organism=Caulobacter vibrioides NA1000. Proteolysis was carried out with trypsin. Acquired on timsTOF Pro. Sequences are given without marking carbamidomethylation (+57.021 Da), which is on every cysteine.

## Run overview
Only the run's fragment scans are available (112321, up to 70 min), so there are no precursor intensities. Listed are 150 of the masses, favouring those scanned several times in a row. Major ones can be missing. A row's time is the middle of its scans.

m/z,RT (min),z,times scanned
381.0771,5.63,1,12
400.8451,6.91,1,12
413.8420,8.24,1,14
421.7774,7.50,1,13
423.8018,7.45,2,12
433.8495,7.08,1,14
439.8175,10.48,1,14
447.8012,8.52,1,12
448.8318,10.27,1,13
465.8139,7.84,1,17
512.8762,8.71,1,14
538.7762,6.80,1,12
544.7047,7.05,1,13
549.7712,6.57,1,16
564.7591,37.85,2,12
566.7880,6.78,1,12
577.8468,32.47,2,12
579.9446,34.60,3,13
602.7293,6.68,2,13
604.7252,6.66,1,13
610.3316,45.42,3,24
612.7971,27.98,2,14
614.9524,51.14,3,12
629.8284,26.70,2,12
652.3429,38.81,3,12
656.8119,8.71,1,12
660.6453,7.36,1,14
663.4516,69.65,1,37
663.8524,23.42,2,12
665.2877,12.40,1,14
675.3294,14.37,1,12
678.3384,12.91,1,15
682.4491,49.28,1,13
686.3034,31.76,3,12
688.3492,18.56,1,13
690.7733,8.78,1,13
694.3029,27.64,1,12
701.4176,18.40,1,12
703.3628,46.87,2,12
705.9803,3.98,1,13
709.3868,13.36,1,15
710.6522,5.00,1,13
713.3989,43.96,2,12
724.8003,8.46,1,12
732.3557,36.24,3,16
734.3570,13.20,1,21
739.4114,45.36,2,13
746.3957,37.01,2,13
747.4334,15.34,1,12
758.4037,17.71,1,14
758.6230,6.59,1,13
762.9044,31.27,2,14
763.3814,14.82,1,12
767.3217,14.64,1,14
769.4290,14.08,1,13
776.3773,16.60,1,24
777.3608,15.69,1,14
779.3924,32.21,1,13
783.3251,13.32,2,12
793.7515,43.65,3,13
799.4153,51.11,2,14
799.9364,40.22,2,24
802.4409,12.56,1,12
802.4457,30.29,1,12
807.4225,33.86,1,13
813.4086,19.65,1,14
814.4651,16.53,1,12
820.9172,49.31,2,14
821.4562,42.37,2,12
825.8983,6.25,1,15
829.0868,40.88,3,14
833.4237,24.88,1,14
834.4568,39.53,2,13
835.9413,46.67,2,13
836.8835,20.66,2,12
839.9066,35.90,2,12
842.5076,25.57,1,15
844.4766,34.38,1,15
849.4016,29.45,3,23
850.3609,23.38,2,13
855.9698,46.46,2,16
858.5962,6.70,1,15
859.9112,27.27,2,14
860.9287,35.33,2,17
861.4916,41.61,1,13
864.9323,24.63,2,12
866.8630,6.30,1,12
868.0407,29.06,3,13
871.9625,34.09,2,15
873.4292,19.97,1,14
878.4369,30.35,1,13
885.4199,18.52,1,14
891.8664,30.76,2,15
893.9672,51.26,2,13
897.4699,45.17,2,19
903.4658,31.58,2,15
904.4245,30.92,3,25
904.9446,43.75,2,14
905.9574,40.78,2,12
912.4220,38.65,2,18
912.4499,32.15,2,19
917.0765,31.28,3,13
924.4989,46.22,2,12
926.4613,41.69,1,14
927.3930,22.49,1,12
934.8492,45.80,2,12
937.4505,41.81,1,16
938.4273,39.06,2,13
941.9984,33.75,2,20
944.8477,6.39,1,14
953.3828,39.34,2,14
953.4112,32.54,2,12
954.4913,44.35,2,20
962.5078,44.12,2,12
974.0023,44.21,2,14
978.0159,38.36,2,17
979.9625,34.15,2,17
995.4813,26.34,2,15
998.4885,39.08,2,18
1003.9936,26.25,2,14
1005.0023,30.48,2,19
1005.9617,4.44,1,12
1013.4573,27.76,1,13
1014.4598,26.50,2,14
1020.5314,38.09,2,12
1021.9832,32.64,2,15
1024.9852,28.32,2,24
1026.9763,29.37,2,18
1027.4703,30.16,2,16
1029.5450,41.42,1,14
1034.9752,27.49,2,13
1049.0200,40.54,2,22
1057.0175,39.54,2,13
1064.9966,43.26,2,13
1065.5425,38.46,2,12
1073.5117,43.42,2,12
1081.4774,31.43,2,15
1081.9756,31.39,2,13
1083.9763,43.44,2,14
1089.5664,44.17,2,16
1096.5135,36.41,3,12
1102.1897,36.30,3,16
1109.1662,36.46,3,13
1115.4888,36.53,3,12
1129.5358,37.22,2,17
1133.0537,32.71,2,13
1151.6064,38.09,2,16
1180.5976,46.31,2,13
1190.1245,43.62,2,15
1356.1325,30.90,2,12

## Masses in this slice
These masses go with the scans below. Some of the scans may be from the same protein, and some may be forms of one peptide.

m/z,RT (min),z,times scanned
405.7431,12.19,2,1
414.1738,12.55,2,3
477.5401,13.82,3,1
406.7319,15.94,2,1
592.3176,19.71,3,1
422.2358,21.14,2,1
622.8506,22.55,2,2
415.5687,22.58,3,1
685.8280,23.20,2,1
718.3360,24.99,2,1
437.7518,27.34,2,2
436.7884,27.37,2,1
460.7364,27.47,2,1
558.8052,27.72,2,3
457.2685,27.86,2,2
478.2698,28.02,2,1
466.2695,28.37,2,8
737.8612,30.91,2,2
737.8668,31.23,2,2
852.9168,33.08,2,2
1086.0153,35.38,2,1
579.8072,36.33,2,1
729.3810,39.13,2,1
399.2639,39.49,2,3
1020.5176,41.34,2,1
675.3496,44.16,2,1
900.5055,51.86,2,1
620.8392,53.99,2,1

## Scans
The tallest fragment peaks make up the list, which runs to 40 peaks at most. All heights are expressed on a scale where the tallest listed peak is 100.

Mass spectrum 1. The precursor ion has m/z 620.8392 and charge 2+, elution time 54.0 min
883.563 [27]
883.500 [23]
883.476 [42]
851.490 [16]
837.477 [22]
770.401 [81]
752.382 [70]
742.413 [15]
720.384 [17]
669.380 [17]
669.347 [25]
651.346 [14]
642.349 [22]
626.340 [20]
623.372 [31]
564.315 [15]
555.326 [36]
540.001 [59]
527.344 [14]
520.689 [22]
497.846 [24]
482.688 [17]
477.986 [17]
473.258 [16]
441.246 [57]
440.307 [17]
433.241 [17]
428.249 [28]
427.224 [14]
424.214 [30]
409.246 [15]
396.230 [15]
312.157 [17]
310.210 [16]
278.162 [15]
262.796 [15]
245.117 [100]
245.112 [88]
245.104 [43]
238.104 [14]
Proposed peptides: {"QQALLDTLLPE": 0.99}
Source protein: tRNA (guanine-N(7)-)-methyltransferase (trmB, B8GX04)
Fragment ions: 245.112 is y2 | 424.214 is b4-NH3 | 441.246 is b4 | 651.346 is b6-H2O | 669.347 is b6 | 752.382 is b7-H2O | 770.401 is b7 | 883.500 is b8

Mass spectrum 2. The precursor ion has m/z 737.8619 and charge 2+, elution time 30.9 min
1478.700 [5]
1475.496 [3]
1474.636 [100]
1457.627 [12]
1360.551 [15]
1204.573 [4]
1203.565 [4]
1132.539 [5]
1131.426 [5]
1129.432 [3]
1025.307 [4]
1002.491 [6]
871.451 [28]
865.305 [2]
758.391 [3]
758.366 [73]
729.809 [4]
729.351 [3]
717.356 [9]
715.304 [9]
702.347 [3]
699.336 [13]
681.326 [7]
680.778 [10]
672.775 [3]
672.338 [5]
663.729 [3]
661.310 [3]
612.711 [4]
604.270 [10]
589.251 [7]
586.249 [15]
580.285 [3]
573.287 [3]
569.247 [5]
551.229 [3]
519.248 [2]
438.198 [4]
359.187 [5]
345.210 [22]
Proposed peptides: {"GTISNMIPAAEDAGK": 0.99}
Source protein: Proline iminopeptidase (CCNA_01567, A0A0H3C8E6)
Fragment ions: 359.187 is b4 | 519.248 is y5 | 604.270 is b6 | 661.310 is y7 | 699.336 is b7-H2O | 717.356 is b7 | 729.351 is precursor-NH3(2+) | 758.366 is y8 | 871.451 is y9 | 1002.491 is y10 | 1203.565 is y12 | 1204.573 is y12 13C

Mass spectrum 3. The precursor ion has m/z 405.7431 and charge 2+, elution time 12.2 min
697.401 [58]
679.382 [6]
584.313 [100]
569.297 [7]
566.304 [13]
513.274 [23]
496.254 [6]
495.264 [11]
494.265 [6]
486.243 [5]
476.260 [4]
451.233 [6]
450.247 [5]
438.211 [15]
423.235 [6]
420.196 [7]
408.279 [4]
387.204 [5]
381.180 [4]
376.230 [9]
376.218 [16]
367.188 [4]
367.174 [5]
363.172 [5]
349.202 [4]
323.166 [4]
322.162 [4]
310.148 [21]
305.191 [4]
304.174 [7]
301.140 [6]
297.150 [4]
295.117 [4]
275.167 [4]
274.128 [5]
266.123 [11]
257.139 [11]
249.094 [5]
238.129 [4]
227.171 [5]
Proposed peptides: {"IIAHTAGK": 0.99}
Source protein: Translation initiation factor IF-1 (infA, Q9A5V4)
Fragment ions: 227.171 is b2 | 257.139 is y5(2+) | 275.167 is y3 | 304.174 is b6(2+) | 310.148 is int AHT | 349.202 is y7(2+) | 376.218 is y4 | 423.235 is int IAHT | 495.264 is y5-H2O | 496.254 is y5-NH3 | 513.274 is y5 | 566.304 is y6-H2O | 584.313 is y6 | 679.382 is y7-H2O | 697.401 is y7

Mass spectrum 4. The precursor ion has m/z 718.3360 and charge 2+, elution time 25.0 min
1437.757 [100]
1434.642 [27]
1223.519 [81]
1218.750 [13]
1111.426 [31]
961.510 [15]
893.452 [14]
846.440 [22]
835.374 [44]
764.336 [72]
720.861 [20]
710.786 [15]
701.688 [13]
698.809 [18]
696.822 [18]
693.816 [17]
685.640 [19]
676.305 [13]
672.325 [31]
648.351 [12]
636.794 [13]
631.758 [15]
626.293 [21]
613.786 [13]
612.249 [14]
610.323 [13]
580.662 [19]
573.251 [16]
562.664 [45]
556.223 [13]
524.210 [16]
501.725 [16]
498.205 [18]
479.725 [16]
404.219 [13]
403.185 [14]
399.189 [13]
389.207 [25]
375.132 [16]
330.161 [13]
Proposed peptides: {"VIIDCAGGTGDMAR": 0.85}
Source protein: Ubiquinone/menaquinone biosynthesis C-methyltransferase UbiE (ubiE, B8GVY5)
Fragment ions: 375.132 is int GDMA | 498.205 is y10(2+) | 764.336 is y8 | 835.374 is y9 | 1223.519 is y12

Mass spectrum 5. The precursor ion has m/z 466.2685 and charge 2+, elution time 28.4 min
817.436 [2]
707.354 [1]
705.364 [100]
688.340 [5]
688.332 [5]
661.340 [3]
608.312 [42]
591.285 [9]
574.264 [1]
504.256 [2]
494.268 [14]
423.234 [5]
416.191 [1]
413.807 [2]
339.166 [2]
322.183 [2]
Proposed peptides: {"LLPNATFR": 0.99}
Source protein: Translation initiation factor IF-1 (infA, Q9A5V4)
Fragment ions: 322.183 is y2 | 423.234 is y3 | 494.268 is y4 | 591.285 is y5-NH3 | 608.312 is y5 | 688.340 is y6-NH3 | 705.364 is y6

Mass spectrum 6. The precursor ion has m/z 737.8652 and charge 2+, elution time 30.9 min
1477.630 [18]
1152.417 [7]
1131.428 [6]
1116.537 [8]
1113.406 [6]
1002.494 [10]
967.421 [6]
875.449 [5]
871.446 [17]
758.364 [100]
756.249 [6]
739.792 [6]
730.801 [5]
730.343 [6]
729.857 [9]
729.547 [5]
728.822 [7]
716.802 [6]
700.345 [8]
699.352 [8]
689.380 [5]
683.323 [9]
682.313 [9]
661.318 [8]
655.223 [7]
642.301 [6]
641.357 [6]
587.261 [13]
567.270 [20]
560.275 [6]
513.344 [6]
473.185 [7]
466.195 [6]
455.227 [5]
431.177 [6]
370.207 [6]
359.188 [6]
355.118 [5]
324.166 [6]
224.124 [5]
Same precursor as scan 2 and at about the same time. The peaks in common include scan 2's b4, y7, y8, y9 and y10.
Proposed peptides: {"GTISNMIPAAEDAGK": 0.90}
Source protein: Proline iminopeptidase (CCNA_01567, A0A0H3C8E6)
Fragment ions: 359.188 is b4 | 455.227 is b5-H2O | 587.261 is b6-NH3 | 661.318 is y7 | 699.352 is b7-H2O | 700.345 is b7-NH3 | 758.364 is y8 | 871.446 is y9 | 1002.494 is y10 | 1116.537 is y11

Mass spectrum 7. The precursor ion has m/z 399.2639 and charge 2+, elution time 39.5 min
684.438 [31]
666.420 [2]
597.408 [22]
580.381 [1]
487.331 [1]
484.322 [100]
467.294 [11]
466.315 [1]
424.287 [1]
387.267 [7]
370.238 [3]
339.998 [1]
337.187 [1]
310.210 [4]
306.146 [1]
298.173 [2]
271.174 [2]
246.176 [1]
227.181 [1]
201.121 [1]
Proposed peptides: {"SLIPVLR": 0.95}
Source protein: 3-ketoacyl-CoA thiolase (CCNA_00266, A0A0H3C4V4)
Fragment ions: 201.121 is b2 | 271.174 is y2-NH3 | 370.238 is y3-NH3 | 387.267 is y3 | 466.315 is y4-H2O | 467.294 is y4-NH3 | 484.322 is y4 | 580.381 is y5-NH3 | 597.408 is y5

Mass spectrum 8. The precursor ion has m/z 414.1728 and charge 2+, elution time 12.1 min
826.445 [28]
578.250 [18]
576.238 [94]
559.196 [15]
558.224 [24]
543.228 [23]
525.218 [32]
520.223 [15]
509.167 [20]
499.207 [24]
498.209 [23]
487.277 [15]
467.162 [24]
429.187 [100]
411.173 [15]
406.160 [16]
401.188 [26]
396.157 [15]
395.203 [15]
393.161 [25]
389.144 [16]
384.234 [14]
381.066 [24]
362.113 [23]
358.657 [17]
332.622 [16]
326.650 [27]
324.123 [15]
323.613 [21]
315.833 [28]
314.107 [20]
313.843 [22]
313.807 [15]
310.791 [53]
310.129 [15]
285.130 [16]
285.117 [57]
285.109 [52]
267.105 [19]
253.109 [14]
Proposed peptides: {"NHGSFHE": 0.85}
Source protein: NADPH-dependent 7-cyano-7-deazaguanine reductase (queF, B8H0X4)
Fragment ions: 267.105 is y2-H2O | 285.117 is y2 | 396.157 is b4 | 429.187 is int HGSF | 525.218 is b5-H2O | 543.228 is b5 | 558.224 is y5-H2O | 576.238 is y5

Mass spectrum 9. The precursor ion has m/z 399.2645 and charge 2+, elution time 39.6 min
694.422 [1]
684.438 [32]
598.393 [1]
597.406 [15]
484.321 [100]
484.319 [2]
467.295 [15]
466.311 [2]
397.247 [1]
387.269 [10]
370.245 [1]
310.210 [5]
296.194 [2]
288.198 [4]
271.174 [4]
Same precursor as scan 7 and at about the same time. Recurring here: that scan's y3, y4 and y5.
Proposed peptides: {"SLIPVLR": 0.95}
Source protein: 3-ketoacyl-CoA thiolase (CCNA_00266, A0A0H3C4V4)
Fragment ions: 271.174 is y2-NH3 | 288.198 is y2 | 296.194 is b3-H2O | 370.245 is y3-NH3 | 387.269 is y3 | 466.311 is y4-H2O | 467.295 is y4-NH3 | 484.321 is y4 | 597.406 is y5

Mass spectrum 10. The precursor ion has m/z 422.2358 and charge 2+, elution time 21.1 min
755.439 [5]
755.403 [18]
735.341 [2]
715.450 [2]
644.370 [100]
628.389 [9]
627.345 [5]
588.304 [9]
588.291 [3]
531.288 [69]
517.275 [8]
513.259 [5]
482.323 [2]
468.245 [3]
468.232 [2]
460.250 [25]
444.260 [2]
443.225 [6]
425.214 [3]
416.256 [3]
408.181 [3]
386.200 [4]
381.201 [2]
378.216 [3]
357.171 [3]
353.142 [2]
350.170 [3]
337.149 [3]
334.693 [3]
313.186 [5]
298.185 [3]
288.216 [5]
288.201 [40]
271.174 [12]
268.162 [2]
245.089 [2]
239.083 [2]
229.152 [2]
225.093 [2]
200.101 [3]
Proposed peptides: {"AQLAGDLR": 0.98}
Source protein: Cytochrome c-type biogenesis protein (CCNA_02847, A0A0H3CAV2)
Fragment ions: 200.101 is b2 | 271.174 is y2-NH3 | 288.201 is y2 | 313.186 is b3 | 386.200 is y3-NH3 | 443.225 is y4-NH3 | 460.250 is y4 | 531.288 is y5 | 627.345 is y6-NH3 | 644.370 is y6 | 755.403 is y7-NH3

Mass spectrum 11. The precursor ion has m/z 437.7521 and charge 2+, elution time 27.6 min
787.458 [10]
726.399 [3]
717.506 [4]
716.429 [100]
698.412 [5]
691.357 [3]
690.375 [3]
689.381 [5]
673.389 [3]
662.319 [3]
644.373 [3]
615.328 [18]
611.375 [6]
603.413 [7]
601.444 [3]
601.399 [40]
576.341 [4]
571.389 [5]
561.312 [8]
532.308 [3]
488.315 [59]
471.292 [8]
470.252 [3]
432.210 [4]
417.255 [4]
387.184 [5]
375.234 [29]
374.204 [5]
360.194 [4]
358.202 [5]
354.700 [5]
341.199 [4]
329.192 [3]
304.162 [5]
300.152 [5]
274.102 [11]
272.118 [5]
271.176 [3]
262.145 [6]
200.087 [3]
Proposed peptides: {"SADILLSR": 0.99}
Source protein: Uncharacterized protein (CCNA_00895, A0A0H3C6K5)
Fragment ions: 262.145 is y2 | 274.102 is b3 | 300.152 is int ADI | 358.202 is y3-NH3 | 375.234 is y3 | 387.184 is b4 | 471.292 is y4-NH3 | 488.315 is y4 | 601.399 is y5 | 698.412 is y6-H2O | 716.429 is y6 | 787.458 is y7

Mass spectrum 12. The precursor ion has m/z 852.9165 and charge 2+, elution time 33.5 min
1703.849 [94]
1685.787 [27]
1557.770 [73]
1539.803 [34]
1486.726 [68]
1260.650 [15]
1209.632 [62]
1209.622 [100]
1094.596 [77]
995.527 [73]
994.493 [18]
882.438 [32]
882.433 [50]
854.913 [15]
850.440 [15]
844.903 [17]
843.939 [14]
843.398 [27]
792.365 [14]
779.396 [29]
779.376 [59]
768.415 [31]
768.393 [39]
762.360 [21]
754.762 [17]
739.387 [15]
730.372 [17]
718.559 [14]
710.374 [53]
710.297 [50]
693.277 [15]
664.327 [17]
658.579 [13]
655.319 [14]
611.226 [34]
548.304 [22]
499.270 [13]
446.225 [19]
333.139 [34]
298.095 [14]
Proposed peptides: {"RGGPDATINIVDYNAE": 0.99}
Source protein: Ubiquinone/menaquinone biosynthesis C-methyltransferase UbiE (ubiE, B8GVY5)
Fragment ions: 333.139 is y3 | 611.226 is y5 | 655.319 is b7 | 693.277 is y6-NH3 | 710.297 is y6 | 768.393 is b8 | 779.396 is b15(2+) | 882.438 is b9 | 995.527 is b10 | 1094.596 is b11 | 1209.622 is b12 | 1486.726 is b14 | 1557.770 is b15

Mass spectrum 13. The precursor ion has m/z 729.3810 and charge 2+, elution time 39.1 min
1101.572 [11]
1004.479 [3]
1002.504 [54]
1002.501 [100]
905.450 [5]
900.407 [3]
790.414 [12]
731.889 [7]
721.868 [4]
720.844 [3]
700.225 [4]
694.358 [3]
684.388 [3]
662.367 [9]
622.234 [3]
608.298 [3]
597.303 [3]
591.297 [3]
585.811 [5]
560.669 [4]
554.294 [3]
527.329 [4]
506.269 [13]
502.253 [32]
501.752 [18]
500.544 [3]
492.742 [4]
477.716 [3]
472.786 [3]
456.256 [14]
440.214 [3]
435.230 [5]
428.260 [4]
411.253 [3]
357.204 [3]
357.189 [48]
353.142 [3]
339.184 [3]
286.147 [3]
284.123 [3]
Proposed peptides: {"GLWVPDQGVAPYR": 0.99}
Source protein: NADPH-dependent 7-cyano-7-deazaguanine reductase (queF, B8H0X4)
Fragment ions: 339.184 is b3-H2O | 357.189 is b3 | 428.260 is a4 | 435.230 is y3 | 440.214 is int VPDQ | 456.256 is b4 | 492.742 is y9-H2O(2+) | 501.752 is y9(2+) | 506.269 is y4 | 662.367 is y6 | 790.414 is y7 | 905.450 is y8 | 1002.501 is y9 | 1101.572 is y10

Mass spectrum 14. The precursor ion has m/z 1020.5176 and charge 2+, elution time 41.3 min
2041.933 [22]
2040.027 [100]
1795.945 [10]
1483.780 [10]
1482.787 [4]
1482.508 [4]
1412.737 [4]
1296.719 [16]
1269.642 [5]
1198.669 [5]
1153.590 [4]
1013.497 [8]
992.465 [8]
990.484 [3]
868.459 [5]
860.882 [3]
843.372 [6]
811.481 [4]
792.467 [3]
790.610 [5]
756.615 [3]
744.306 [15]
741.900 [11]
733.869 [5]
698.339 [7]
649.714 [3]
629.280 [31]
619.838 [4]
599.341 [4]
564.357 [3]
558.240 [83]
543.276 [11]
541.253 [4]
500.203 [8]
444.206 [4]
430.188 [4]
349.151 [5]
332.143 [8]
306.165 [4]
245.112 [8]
Proposed peptides: {"TDLNVTQLGRVVDAPESPE": 0.90}
Source protein: NADPH-dependent 7-cyano-7-deazaguanine reductase (queF, B8H0X4)
Fragment ions: 245.112 is y2 | 332.143 is y3 | 444.206 is b4 | 541.253 is y10-NH3(2+) | 543.276 is b5 | 558.240 is y5 | 599.341 is b11(2+) | 629.280 is y6 | 741.900 is b14(2+) | 744.306 is y7 | 843.372 is y8 | 1296.719 is b12 | 1482.787 is b14 | 1795.945 is b17 | 2040.027 is precursor

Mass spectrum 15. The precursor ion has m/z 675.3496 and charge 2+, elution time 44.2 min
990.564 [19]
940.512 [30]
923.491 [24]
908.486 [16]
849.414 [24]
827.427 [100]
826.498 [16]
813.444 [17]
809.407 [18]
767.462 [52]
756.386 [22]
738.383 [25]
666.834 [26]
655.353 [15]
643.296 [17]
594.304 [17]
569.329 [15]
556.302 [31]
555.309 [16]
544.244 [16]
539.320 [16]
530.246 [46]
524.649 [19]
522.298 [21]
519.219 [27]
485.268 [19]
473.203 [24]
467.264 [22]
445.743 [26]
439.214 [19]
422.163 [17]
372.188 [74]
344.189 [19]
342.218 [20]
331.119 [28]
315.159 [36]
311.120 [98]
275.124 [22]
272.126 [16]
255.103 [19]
Proposed peptides: {"GSQVIDGVAIVYE": 0.99}
Source protein: Uncharacterized protein (CCNA_00895, A0A0H3C6K5)
Fragment ions: 311.120 is y2 | 344.189 is a4 | 372.188 is b4 | 467.264 is b5-H2O | 485.268 is b5 | 594.304 is y5 | 666.834 is precursor-NH3(2+) | 738.383 is b8-H2O | 756.386 is b8 | 809.407 is b9-H2O | 827.427 is b9 | 923.491 is b10-NH3 | 940.512 is b10

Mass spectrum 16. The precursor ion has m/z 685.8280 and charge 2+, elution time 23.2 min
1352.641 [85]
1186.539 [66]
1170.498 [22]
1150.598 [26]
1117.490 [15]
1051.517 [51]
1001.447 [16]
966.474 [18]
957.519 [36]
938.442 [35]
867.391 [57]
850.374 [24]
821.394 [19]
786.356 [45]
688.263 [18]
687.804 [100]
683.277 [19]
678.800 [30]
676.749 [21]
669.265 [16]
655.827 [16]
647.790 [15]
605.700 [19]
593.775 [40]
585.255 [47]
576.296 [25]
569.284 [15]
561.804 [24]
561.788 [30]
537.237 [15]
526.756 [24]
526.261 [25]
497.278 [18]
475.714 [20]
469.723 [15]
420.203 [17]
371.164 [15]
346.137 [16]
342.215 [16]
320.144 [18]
Proposed peptides: {"ALANNTTDHLVSD": 0.98}
Source protein: Proline iminopeptidase (CCNA_01567, A0A0H3C8E6)
Fragment ions: 320.144 is y3 | 469.723 is b9(2+) | 526.261 is b10(2+) | 585.255 is y11-NH3(2+) | 593.775 is y11(2+) | 786.356 is y7 | 938.442 is b9 | 1001.447 is y9 | 1051.517 is b10 | 1150.598 is b11 | 1186.539 is y11

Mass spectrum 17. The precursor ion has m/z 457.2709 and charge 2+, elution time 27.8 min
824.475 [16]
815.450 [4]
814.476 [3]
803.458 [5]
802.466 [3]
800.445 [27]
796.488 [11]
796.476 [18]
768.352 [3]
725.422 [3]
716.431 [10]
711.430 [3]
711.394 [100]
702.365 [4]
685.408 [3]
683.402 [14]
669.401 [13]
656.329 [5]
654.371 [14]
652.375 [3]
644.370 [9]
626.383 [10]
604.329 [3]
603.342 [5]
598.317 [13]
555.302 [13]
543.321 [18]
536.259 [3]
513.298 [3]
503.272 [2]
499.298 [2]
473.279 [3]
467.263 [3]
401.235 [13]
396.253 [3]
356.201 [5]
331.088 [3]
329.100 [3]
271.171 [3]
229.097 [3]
Proposed peptides: {"ALAINPANK at M+2": 0.55}
Source protein: GntR-family transcriptional regulator (CCNA_03244, A0A0H3CBW0), if the peptide is right
Fragment ions: -

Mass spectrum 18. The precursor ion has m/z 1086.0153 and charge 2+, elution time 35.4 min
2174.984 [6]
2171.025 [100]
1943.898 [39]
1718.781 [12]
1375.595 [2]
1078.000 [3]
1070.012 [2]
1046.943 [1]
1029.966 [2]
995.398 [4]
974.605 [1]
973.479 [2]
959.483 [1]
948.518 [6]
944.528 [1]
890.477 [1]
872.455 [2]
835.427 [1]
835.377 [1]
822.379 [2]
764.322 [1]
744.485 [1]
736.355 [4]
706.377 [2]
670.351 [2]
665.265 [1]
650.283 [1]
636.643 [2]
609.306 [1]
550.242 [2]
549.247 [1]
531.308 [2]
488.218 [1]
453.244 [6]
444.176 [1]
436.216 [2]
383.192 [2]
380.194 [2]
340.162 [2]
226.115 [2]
Proposed peptides: {"LNPQPGEVIIDCAGGTGDMAR": 0.99}
Source protein: Ubiquinone/menaquinone biosynthesis C-methyltransferase UbiE (ubiE, B8GVY5)
Fragment ions: 340.162 is int NPQ | 380.194 is int PQPG | 383.192 is int PGEV | 436.216 is b4-NH3 | 453.244 is b4 | 549.247 is y5 | 650.283 is y6 | 736.355 is b7 | 764.322 is y8 | 835.377 is y9 | 835.427 is b8 | 948.518 is b9 | 995.398 is y10 | 1718.781 is y17 | 1943.898 is y19 | 2171.025 is precursor

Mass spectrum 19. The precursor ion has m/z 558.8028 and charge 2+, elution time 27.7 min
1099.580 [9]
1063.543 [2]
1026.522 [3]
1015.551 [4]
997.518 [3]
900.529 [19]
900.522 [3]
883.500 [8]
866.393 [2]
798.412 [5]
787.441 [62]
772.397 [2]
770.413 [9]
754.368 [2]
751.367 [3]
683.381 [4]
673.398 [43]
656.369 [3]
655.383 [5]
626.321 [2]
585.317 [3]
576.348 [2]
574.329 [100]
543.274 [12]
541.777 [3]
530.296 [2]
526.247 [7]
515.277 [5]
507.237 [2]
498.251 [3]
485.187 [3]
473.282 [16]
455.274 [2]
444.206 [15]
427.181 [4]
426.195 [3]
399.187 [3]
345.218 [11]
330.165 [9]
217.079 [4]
Proposed peptides: {"TDLNVTQLGR": 0.99}
Source protein: NADPH-dependent 7-cyano-7-deazaguanine reductase (queF, B8H0X4)
Fragment ions: 217.079 is b2 | 330.165 is b3 | 345.218 is y3 | 426.195 is b4-H2O | 427.181 is b4-NH3 | 444.206 is b4 | 455.274 is y4-H2O | 473.282 is y4 | 515.277 is a5 | 526.247 is b5-NH3 | 543.274 is b5 | 574.329 is y5 | 626.321 is b6-H2O | 655.383 is y6-H2O | 656.369 is y6-NH3 | 673.398 is y6 | 754.368 is b7-H2O | 770.413 is y7-NH3 | 787.441 is y7 | 883.500 is y8-NH3 | 900.529 is y8 | 1015.551 is y9

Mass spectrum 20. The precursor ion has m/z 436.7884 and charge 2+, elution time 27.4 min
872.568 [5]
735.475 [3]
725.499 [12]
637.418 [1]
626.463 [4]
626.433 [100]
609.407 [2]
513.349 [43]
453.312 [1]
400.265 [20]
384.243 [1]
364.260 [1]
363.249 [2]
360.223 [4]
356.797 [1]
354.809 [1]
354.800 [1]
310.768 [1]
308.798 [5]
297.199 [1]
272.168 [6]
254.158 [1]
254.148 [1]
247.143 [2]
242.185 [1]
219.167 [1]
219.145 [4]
Proposed peptides: {"FVLLKPR": 0.99}
Source protein: Cytochrome c-type biogenesis protein (CCNA_02847, A0A0H3CAV2)
Fragment ions: 219.145 is a2 | 242.185 is int LK | 247.143 is b2 | 254.158 is y2-H2O | 272.168 is y2 | 360.223 is b3 | 363.249 is y6(2+) | 400.265 is y3 | 513.349 is y4 | 609.407 is y5-NH3 | 626.433 is y5 | 725.499 is y6 | 872.568 is precursor

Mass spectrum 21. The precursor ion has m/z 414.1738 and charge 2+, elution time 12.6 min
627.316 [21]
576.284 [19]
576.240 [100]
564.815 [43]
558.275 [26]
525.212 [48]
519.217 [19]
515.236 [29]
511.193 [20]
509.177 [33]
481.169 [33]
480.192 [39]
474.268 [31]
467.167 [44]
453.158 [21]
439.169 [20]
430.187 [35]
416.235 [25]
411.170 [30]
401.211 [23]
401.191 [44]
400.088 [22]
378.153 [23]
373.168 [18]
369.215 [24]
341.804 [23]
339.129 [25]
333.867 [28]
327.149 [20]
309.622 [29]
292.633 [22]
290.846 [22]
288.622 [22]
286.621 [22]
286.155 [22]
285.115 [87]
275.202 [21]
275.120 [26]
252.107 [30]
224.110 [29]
Proposed peptides: {"NHGSFHE": 0.75}
Source protein: NADPH-dependent 7-cyano-7-deazaguanine reductase (queF, B8H0X4), if the peptide is right
Fragment ions: 224.110 is a2 | 252.107 is b2 | 285.115 is y2 | 288.622 is y5(2+) | 378.153 is b4-H2O | 519.217 is y4 | 525.212 is b5-H2O | 576.240 is y5

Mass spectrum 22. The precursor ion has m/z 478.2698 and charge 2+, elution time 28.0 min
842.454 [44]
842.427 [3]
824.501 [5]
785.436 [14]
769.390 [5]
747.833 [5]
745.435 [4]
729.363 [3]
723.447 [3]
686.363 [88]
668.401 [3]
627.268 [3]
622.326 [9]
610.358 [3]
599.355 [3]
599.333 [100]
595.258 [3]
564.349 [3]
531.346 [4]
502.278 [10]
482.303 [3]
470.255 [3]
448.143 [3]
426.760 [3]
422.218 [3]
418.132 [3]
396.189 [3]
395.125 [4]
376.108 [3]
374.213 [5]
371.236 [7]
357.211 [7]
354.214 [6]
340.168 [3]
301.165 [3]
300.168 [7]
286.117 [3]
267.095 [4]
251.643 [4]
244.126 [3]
Proposed peptides: {"LGVSPMPVR": 0.99}
Source protein: GntR-family transcriptional regulator (CCNA_03244, A0A0H3CBW0)
Fragment ions: 244.126 is int GVS | 251.643 is y4(2+) | 300.168 is y5(2+) | 354.214 is y3-NH3 | 357.211 is b4 | 371.236 is y3 | 502.278 is y4 | 599.333 is y5 | 686.363 is y6 | 785.436 is y7 | 842.454 is y8

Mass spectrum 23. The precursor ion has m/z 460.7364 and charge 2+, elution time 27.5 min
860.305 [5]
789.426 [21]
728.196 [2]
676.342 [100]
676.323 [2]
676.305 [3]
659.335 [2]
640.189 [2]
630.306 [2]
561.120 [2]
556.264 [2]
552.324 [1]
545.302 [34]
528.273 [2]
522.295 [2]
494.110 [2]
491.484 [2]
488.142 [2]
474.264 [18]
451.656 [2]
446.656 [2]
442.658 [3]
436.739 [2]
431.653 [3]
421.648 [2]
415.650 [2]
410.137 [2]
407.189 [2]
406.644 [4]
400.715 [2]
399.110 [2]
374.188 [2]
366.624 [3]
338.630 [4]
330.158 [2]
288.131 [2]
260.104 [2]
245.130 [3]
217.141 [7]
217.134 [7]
Proposed peptides: {"MIMAGIER": 0.99}
Source protein: Ubiquinone/menaquinone biosynthesis C-methyltransferase UbiE (ubiE, B8GVY5)
Fragment ions: 217.134 is a2 | 245.130 is b2 | 260.104 is int MAG | 330.158 is y6-NH3(2+) | 474.264 is y4 | 528.273 is y5-NH3 | 545.302 is y5 | 676.342 is y6 | 789.426 is y7

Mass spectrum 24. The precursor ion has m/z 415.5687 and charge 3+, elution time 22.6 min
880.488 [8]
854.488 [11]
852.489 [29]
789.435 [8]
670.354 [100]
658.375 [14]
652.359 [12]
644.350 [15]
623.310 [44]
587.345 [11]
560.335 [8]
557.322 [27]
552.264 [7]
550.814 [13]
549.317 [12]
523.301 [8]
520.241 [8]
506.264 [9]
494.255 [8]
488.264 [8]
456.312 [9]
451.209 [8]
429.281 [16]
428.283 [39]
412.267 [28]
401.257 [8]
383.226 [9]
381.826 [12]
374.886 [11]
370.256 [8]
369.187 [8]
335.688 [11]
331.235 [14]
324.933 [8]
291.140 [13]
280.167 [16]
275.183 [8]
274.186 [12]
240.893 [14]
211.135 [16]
Proposed peptides: {"FSRPVTEPLAK": 0.99}
Source protein: Ubiquinone/menaquinone biosynthesis C-methyltransferase UbiE (ubiE, B8GVY5)
Fragment ions: 331.235 is y3 | 335.688 is b6-H2O(2+) | 428.283 is y4 | 488.264 is b4 | 549.317 is y10(2+) | 557.322 is y5 | 658.375 is y6 | 670.354 is b6-H2O | 854.488 is y8

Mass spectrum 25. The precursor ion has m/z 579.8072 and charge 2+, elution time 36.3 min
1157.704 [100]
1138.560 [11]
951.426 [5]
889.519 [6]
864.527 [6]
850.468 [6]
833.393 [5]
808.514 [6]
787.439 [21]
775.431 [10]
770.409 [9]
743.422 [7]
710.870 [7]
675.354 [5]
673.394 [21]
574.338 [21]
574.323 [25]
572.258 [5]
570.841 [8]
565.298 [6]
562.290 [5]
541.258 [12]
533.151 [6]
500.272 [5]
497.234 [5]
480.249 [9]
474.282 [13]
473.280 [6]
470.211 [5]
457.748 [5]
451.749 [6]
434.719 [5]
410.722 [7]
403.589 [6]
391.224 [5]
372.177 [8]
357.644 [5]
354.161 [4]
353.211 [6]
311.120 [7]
Relative to scan 19, the neutral mass is about 42.01 Da heavier. Shared peaks include scan 19's y4, y5, y6 and y7. Shifted by that mass: that scan's b3 to 372.177.
Proposed peptides: {"[Acetyl]-TDLNVTQLGR": 0.90}
Source protein: NADPH-dependent 7-cyano-7-deazaguanine reductase (queF, B8H0X4)
Fragment ions: 354.161 is b3-H2O | 372.177 is b3 | 473.280 is y4 | 574.338 is y5 | 673.394 is y6 | 770.409 is y7-NH3 | 787.439 is y7

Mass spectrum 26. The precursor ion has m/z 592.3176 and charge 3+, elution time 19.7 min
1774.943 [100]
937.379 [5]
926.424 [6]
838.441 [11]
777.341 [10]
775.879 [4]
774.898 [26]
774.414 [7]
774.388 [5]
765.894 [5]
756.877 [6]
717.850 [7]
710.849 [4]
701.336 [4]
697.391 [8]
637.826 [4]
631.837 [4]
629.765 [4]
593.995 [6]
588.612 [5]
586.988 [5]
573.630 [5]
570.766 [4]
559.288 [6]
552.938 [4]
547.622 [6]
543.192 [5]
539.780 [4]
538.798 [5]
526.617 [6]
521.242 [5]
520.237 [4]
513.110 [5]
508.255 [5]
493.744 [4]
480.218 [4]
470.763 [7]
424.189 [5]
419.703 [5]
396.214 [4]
Proposed peptides: {"VKLENDHEIIAHTAGK": 0.90}
Source protein: Translation initiation factor IF-1 (infA, Q9A5V4)
Fragment ions: 538.798 is y10(2+) | 539.780 is b9(2+) | 631.837 is b11(2+) | 697.391 is y7 | 717.850 is y13(2+) | 774.388 is y14(2+) | 838.441 is y15(2+) | 1774.943 is precursor

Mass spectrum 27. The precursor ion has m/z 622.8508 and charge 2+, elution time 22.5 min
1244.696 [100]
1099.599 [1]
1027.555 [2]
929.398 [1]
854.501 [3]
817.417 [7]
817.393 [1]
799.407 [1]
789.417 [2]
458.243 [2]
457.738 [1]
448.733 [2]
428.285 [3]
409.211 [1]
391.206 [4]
Proposed peptides: {"FSRPVTEPLAK": 0.90}
Source protein: Ubiquinone/menaquinone biosynthesis C-methyltransferase UbiE (ubiE, B8GVY5)
Fragment ions: 391.206 is b3 | 409.211 is b7(2+) | 428.285 is y4 | 448.733 is b8-H2O(2+) | 457.738 is b8(2+) | 799.407 is b7-H2O | 817.417 is b7 | 854.501 is y8 | 1027.555 is b9 | 1244.696 is precursor

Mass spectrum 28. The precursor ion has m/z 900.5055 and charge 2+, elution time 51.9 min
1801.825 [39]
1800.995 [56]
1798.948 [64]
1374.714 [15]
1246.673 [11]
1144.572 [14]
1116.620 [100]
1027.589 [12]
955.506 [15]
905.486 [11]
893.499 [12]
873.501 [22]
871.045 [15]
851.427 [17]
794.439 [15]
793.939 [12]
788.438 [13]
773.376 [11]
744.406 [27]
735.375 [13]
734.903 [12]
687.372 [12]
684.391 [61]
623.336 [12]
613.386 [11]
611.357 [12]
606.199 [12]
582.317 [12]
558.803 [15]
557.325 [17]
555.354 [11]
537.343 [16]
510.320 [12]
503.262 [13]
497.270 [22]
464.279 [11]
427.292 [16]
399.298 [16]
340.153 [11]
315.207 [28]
Proposed peptides: {"TLVIGAEPFVNGVASAVR": 0.60}
Source protein: tRNA (guanine-N(7)-)-methyltransferase (trmB, B8GX04), if the peptide is right
Fragment ions: 399.298 is a4 | 427.292 is b4 | 537.343 is b6-H2O | 555.354 is b6 | 623.336 is y12(2+) | 684.391 is b7 | 687.372 is y14(2+) | 734.903 is y15-H2O(2+) | 1027.589 is b10 | 1116.620 is y11

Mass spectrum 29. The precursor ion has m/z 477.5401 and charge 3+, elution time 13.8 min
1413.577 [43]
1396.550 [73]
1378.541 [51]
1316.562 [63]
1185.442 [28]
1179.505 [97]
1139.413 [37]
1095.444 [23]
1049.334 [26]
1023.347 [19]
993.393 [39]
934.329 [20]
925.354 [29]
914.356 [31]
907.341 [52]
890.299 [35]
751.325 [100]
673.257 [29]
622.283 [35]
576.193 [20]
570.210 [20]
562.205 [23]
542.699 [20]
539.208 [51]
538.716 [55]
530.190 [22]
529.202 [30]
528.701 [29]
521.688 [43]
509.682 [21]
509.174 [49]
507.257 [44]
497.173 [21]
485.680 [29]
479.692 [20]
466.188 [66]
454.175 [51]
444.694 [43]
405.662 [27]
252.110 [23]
Proposed peptides: {"NHGSFHEDCTVK": 0.99}
Source protein: NADPH-dependent 7-cyano-7-deazaguanine reductase (queF, B8H0X4)
Fragment ions: 252.110 is b2 | 444.694 is y7(2+) | 507.257 is y4 | 529.202 is int FHED | 542.699 is b9(2+) | 622.283 is y5 | 751.325 is y6 | 1179.505 is y10 | 1185.442 is b10 | 1316.562 is y11

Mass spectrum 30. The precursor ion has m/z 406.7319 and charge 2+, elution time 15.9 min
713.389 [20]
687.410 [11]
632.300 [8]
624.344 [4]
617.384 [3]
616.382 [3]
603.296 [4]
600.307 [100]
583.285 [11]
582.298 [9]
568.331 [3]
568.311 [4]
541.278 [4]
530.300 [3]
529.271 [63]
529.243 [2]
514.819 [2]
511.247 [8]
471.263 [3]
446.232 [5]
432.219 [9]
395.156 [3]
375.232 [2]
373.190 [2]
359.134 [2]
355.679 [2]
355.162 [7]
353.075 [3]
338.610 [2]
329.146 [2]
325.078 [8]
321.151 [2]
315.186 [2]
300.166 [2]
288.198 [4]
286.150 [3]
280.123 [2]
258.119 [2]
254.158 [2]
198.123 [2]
Proposed peptides: {"VIAPEQR": 0.99}
Source protein: Proline iminopeptidase (CCNA_01567, A0A0H3C8E6)
Fragment ions: 286.150 is y2-NH3 | 355.162 is int PEQ | 432.219 is y3 | 529.271 is y4 | 582.298 is y5-H2O | 583.285 is y5-NH3 | 600.307 is y5 | 713.389 is y6

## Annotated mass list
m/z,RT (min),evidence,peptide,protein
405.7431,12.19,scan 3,IIAHTAGK,infA
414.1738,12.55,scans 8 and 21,NHGSFHE,queF
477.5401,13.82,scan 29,NHGSFHEDCTVK,queF
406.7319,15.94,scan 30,VIAPEQR,Proline iminopeptidase (A0A0H3C8E6)
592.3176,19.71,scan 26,VKLENDHEIIAHTAGK,infA
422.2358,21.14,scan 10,AQLAGDLR,Cytochrome c-type biogenesis protein (A0A0H3CAV2)
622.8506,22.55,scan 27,FSRPVTEPLAK,ubiE
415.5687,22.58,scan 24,FSRPVTEPLAK,ubiE
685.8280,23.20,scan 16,ALANNTTDHLVSD,Proline iminopeptidase (A0A0H3C8E6)
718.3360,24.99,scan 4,VIIDCAGGTGDMAR,ubiE
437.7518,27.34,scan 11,SADILLSR,Uncharacterized protein (A0A0H3C6K5)
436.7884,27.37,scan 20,FVLLKPR,Cytochrome c-type biogenesis protein (A0A0H3CAV2)
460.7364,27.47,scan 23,MIMAGIER,ubiE
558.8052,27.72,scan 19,TDLNVTQLGR,queF
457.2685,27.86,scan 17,ALAINPANK at M+2 (uncertain),"GntR-family transcriptional regulator (A0A0H3CBW0), if the peptide is right"
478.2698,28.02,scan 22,LGVSPMPVR,GntR-family transcriptional regulator (A0A0H3CBW0)
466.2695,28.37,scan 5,LLPNATFR,infA
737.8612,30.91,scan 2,GTISNMIPAAEDAGK,Proline iminopeptidase (A0A0H3C8E6)
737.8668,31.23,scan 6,GTISNMIPAAEDAGK,Proline iminopeptidase (A0A0H3C8E6)
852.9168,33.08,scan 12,RGGPDATINIVDYNAE,ubiE
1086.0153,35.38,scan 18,LNPQPGEVIIDCAGGTGDMAR,ubiE
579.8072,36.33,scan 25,[Acetyl]-TDLNVTQLGR,queF
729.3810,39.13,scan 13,GLWVPDQGVAPYR,queF
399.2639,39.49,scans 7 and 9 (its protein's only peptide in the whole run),SLIPVLR,3-ketoacyl-CoA thiolase (A0A0H3C4V4) (rests on one peptide)
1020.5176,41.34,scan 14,TDLNVTQLGRVVDAPESPE,queF
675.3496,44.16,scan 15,GSQVIDGVAIVYE,Uncharacterized protein (A0A0H3C6K5)
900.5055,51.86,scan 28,TLVIGAEPFVNGVASAVR (uncertain),"trmB, if the peptide is right"
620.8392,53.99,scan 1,QQALLDTLLPE,trmB

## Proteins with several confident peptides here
- Scans 2, 6, 16 and 30: 3 peptides of Proline iminopeptidase (CCNA_01567, A0A0H3C8E6). These scans cover residues 101-113, 203-209 and 245-259 of its 361 residues.
- Scans 3, 5 and 26: 3 peptides of Translation initiation factor IF-1 (infA, Q9A5V4). These scans cover residues 16-39 of its 72 residues.
- Scans 4, 12, 18, 23, 24 and 27: 5 peptides of Ubiquinone/menaquinone biosynthesis C-methyltransferase UbiE (ubiE, B8GVY5). These scans cover residues 56-76, 89-112 and 172-182 of its 252 residues.
- Scans 8, 13, 14, 19, 25 and 29: 5 peptides of NADPH-dependent 7-cyano-7-deazaguanine reductase (queF, B8H0X4). These scans cover residues 2-20, 85-96 and 136-148 of its 151 residues. Scan 21 may belong here too.
- Scans 10 and 20: 2 peptides of Cytochrome c-type biogenesis protein (CCNA_02847, A0A0H3CAV2). These scans cover residues 58-65 and 92-98 of its 150 residues.
- Scans 11 and 15: 2 peptides of Uncharacterized protein (CCNA_00895, A0A0H3C6K5). These scans cover residues 53-65 and 85-92 of its 131 residues.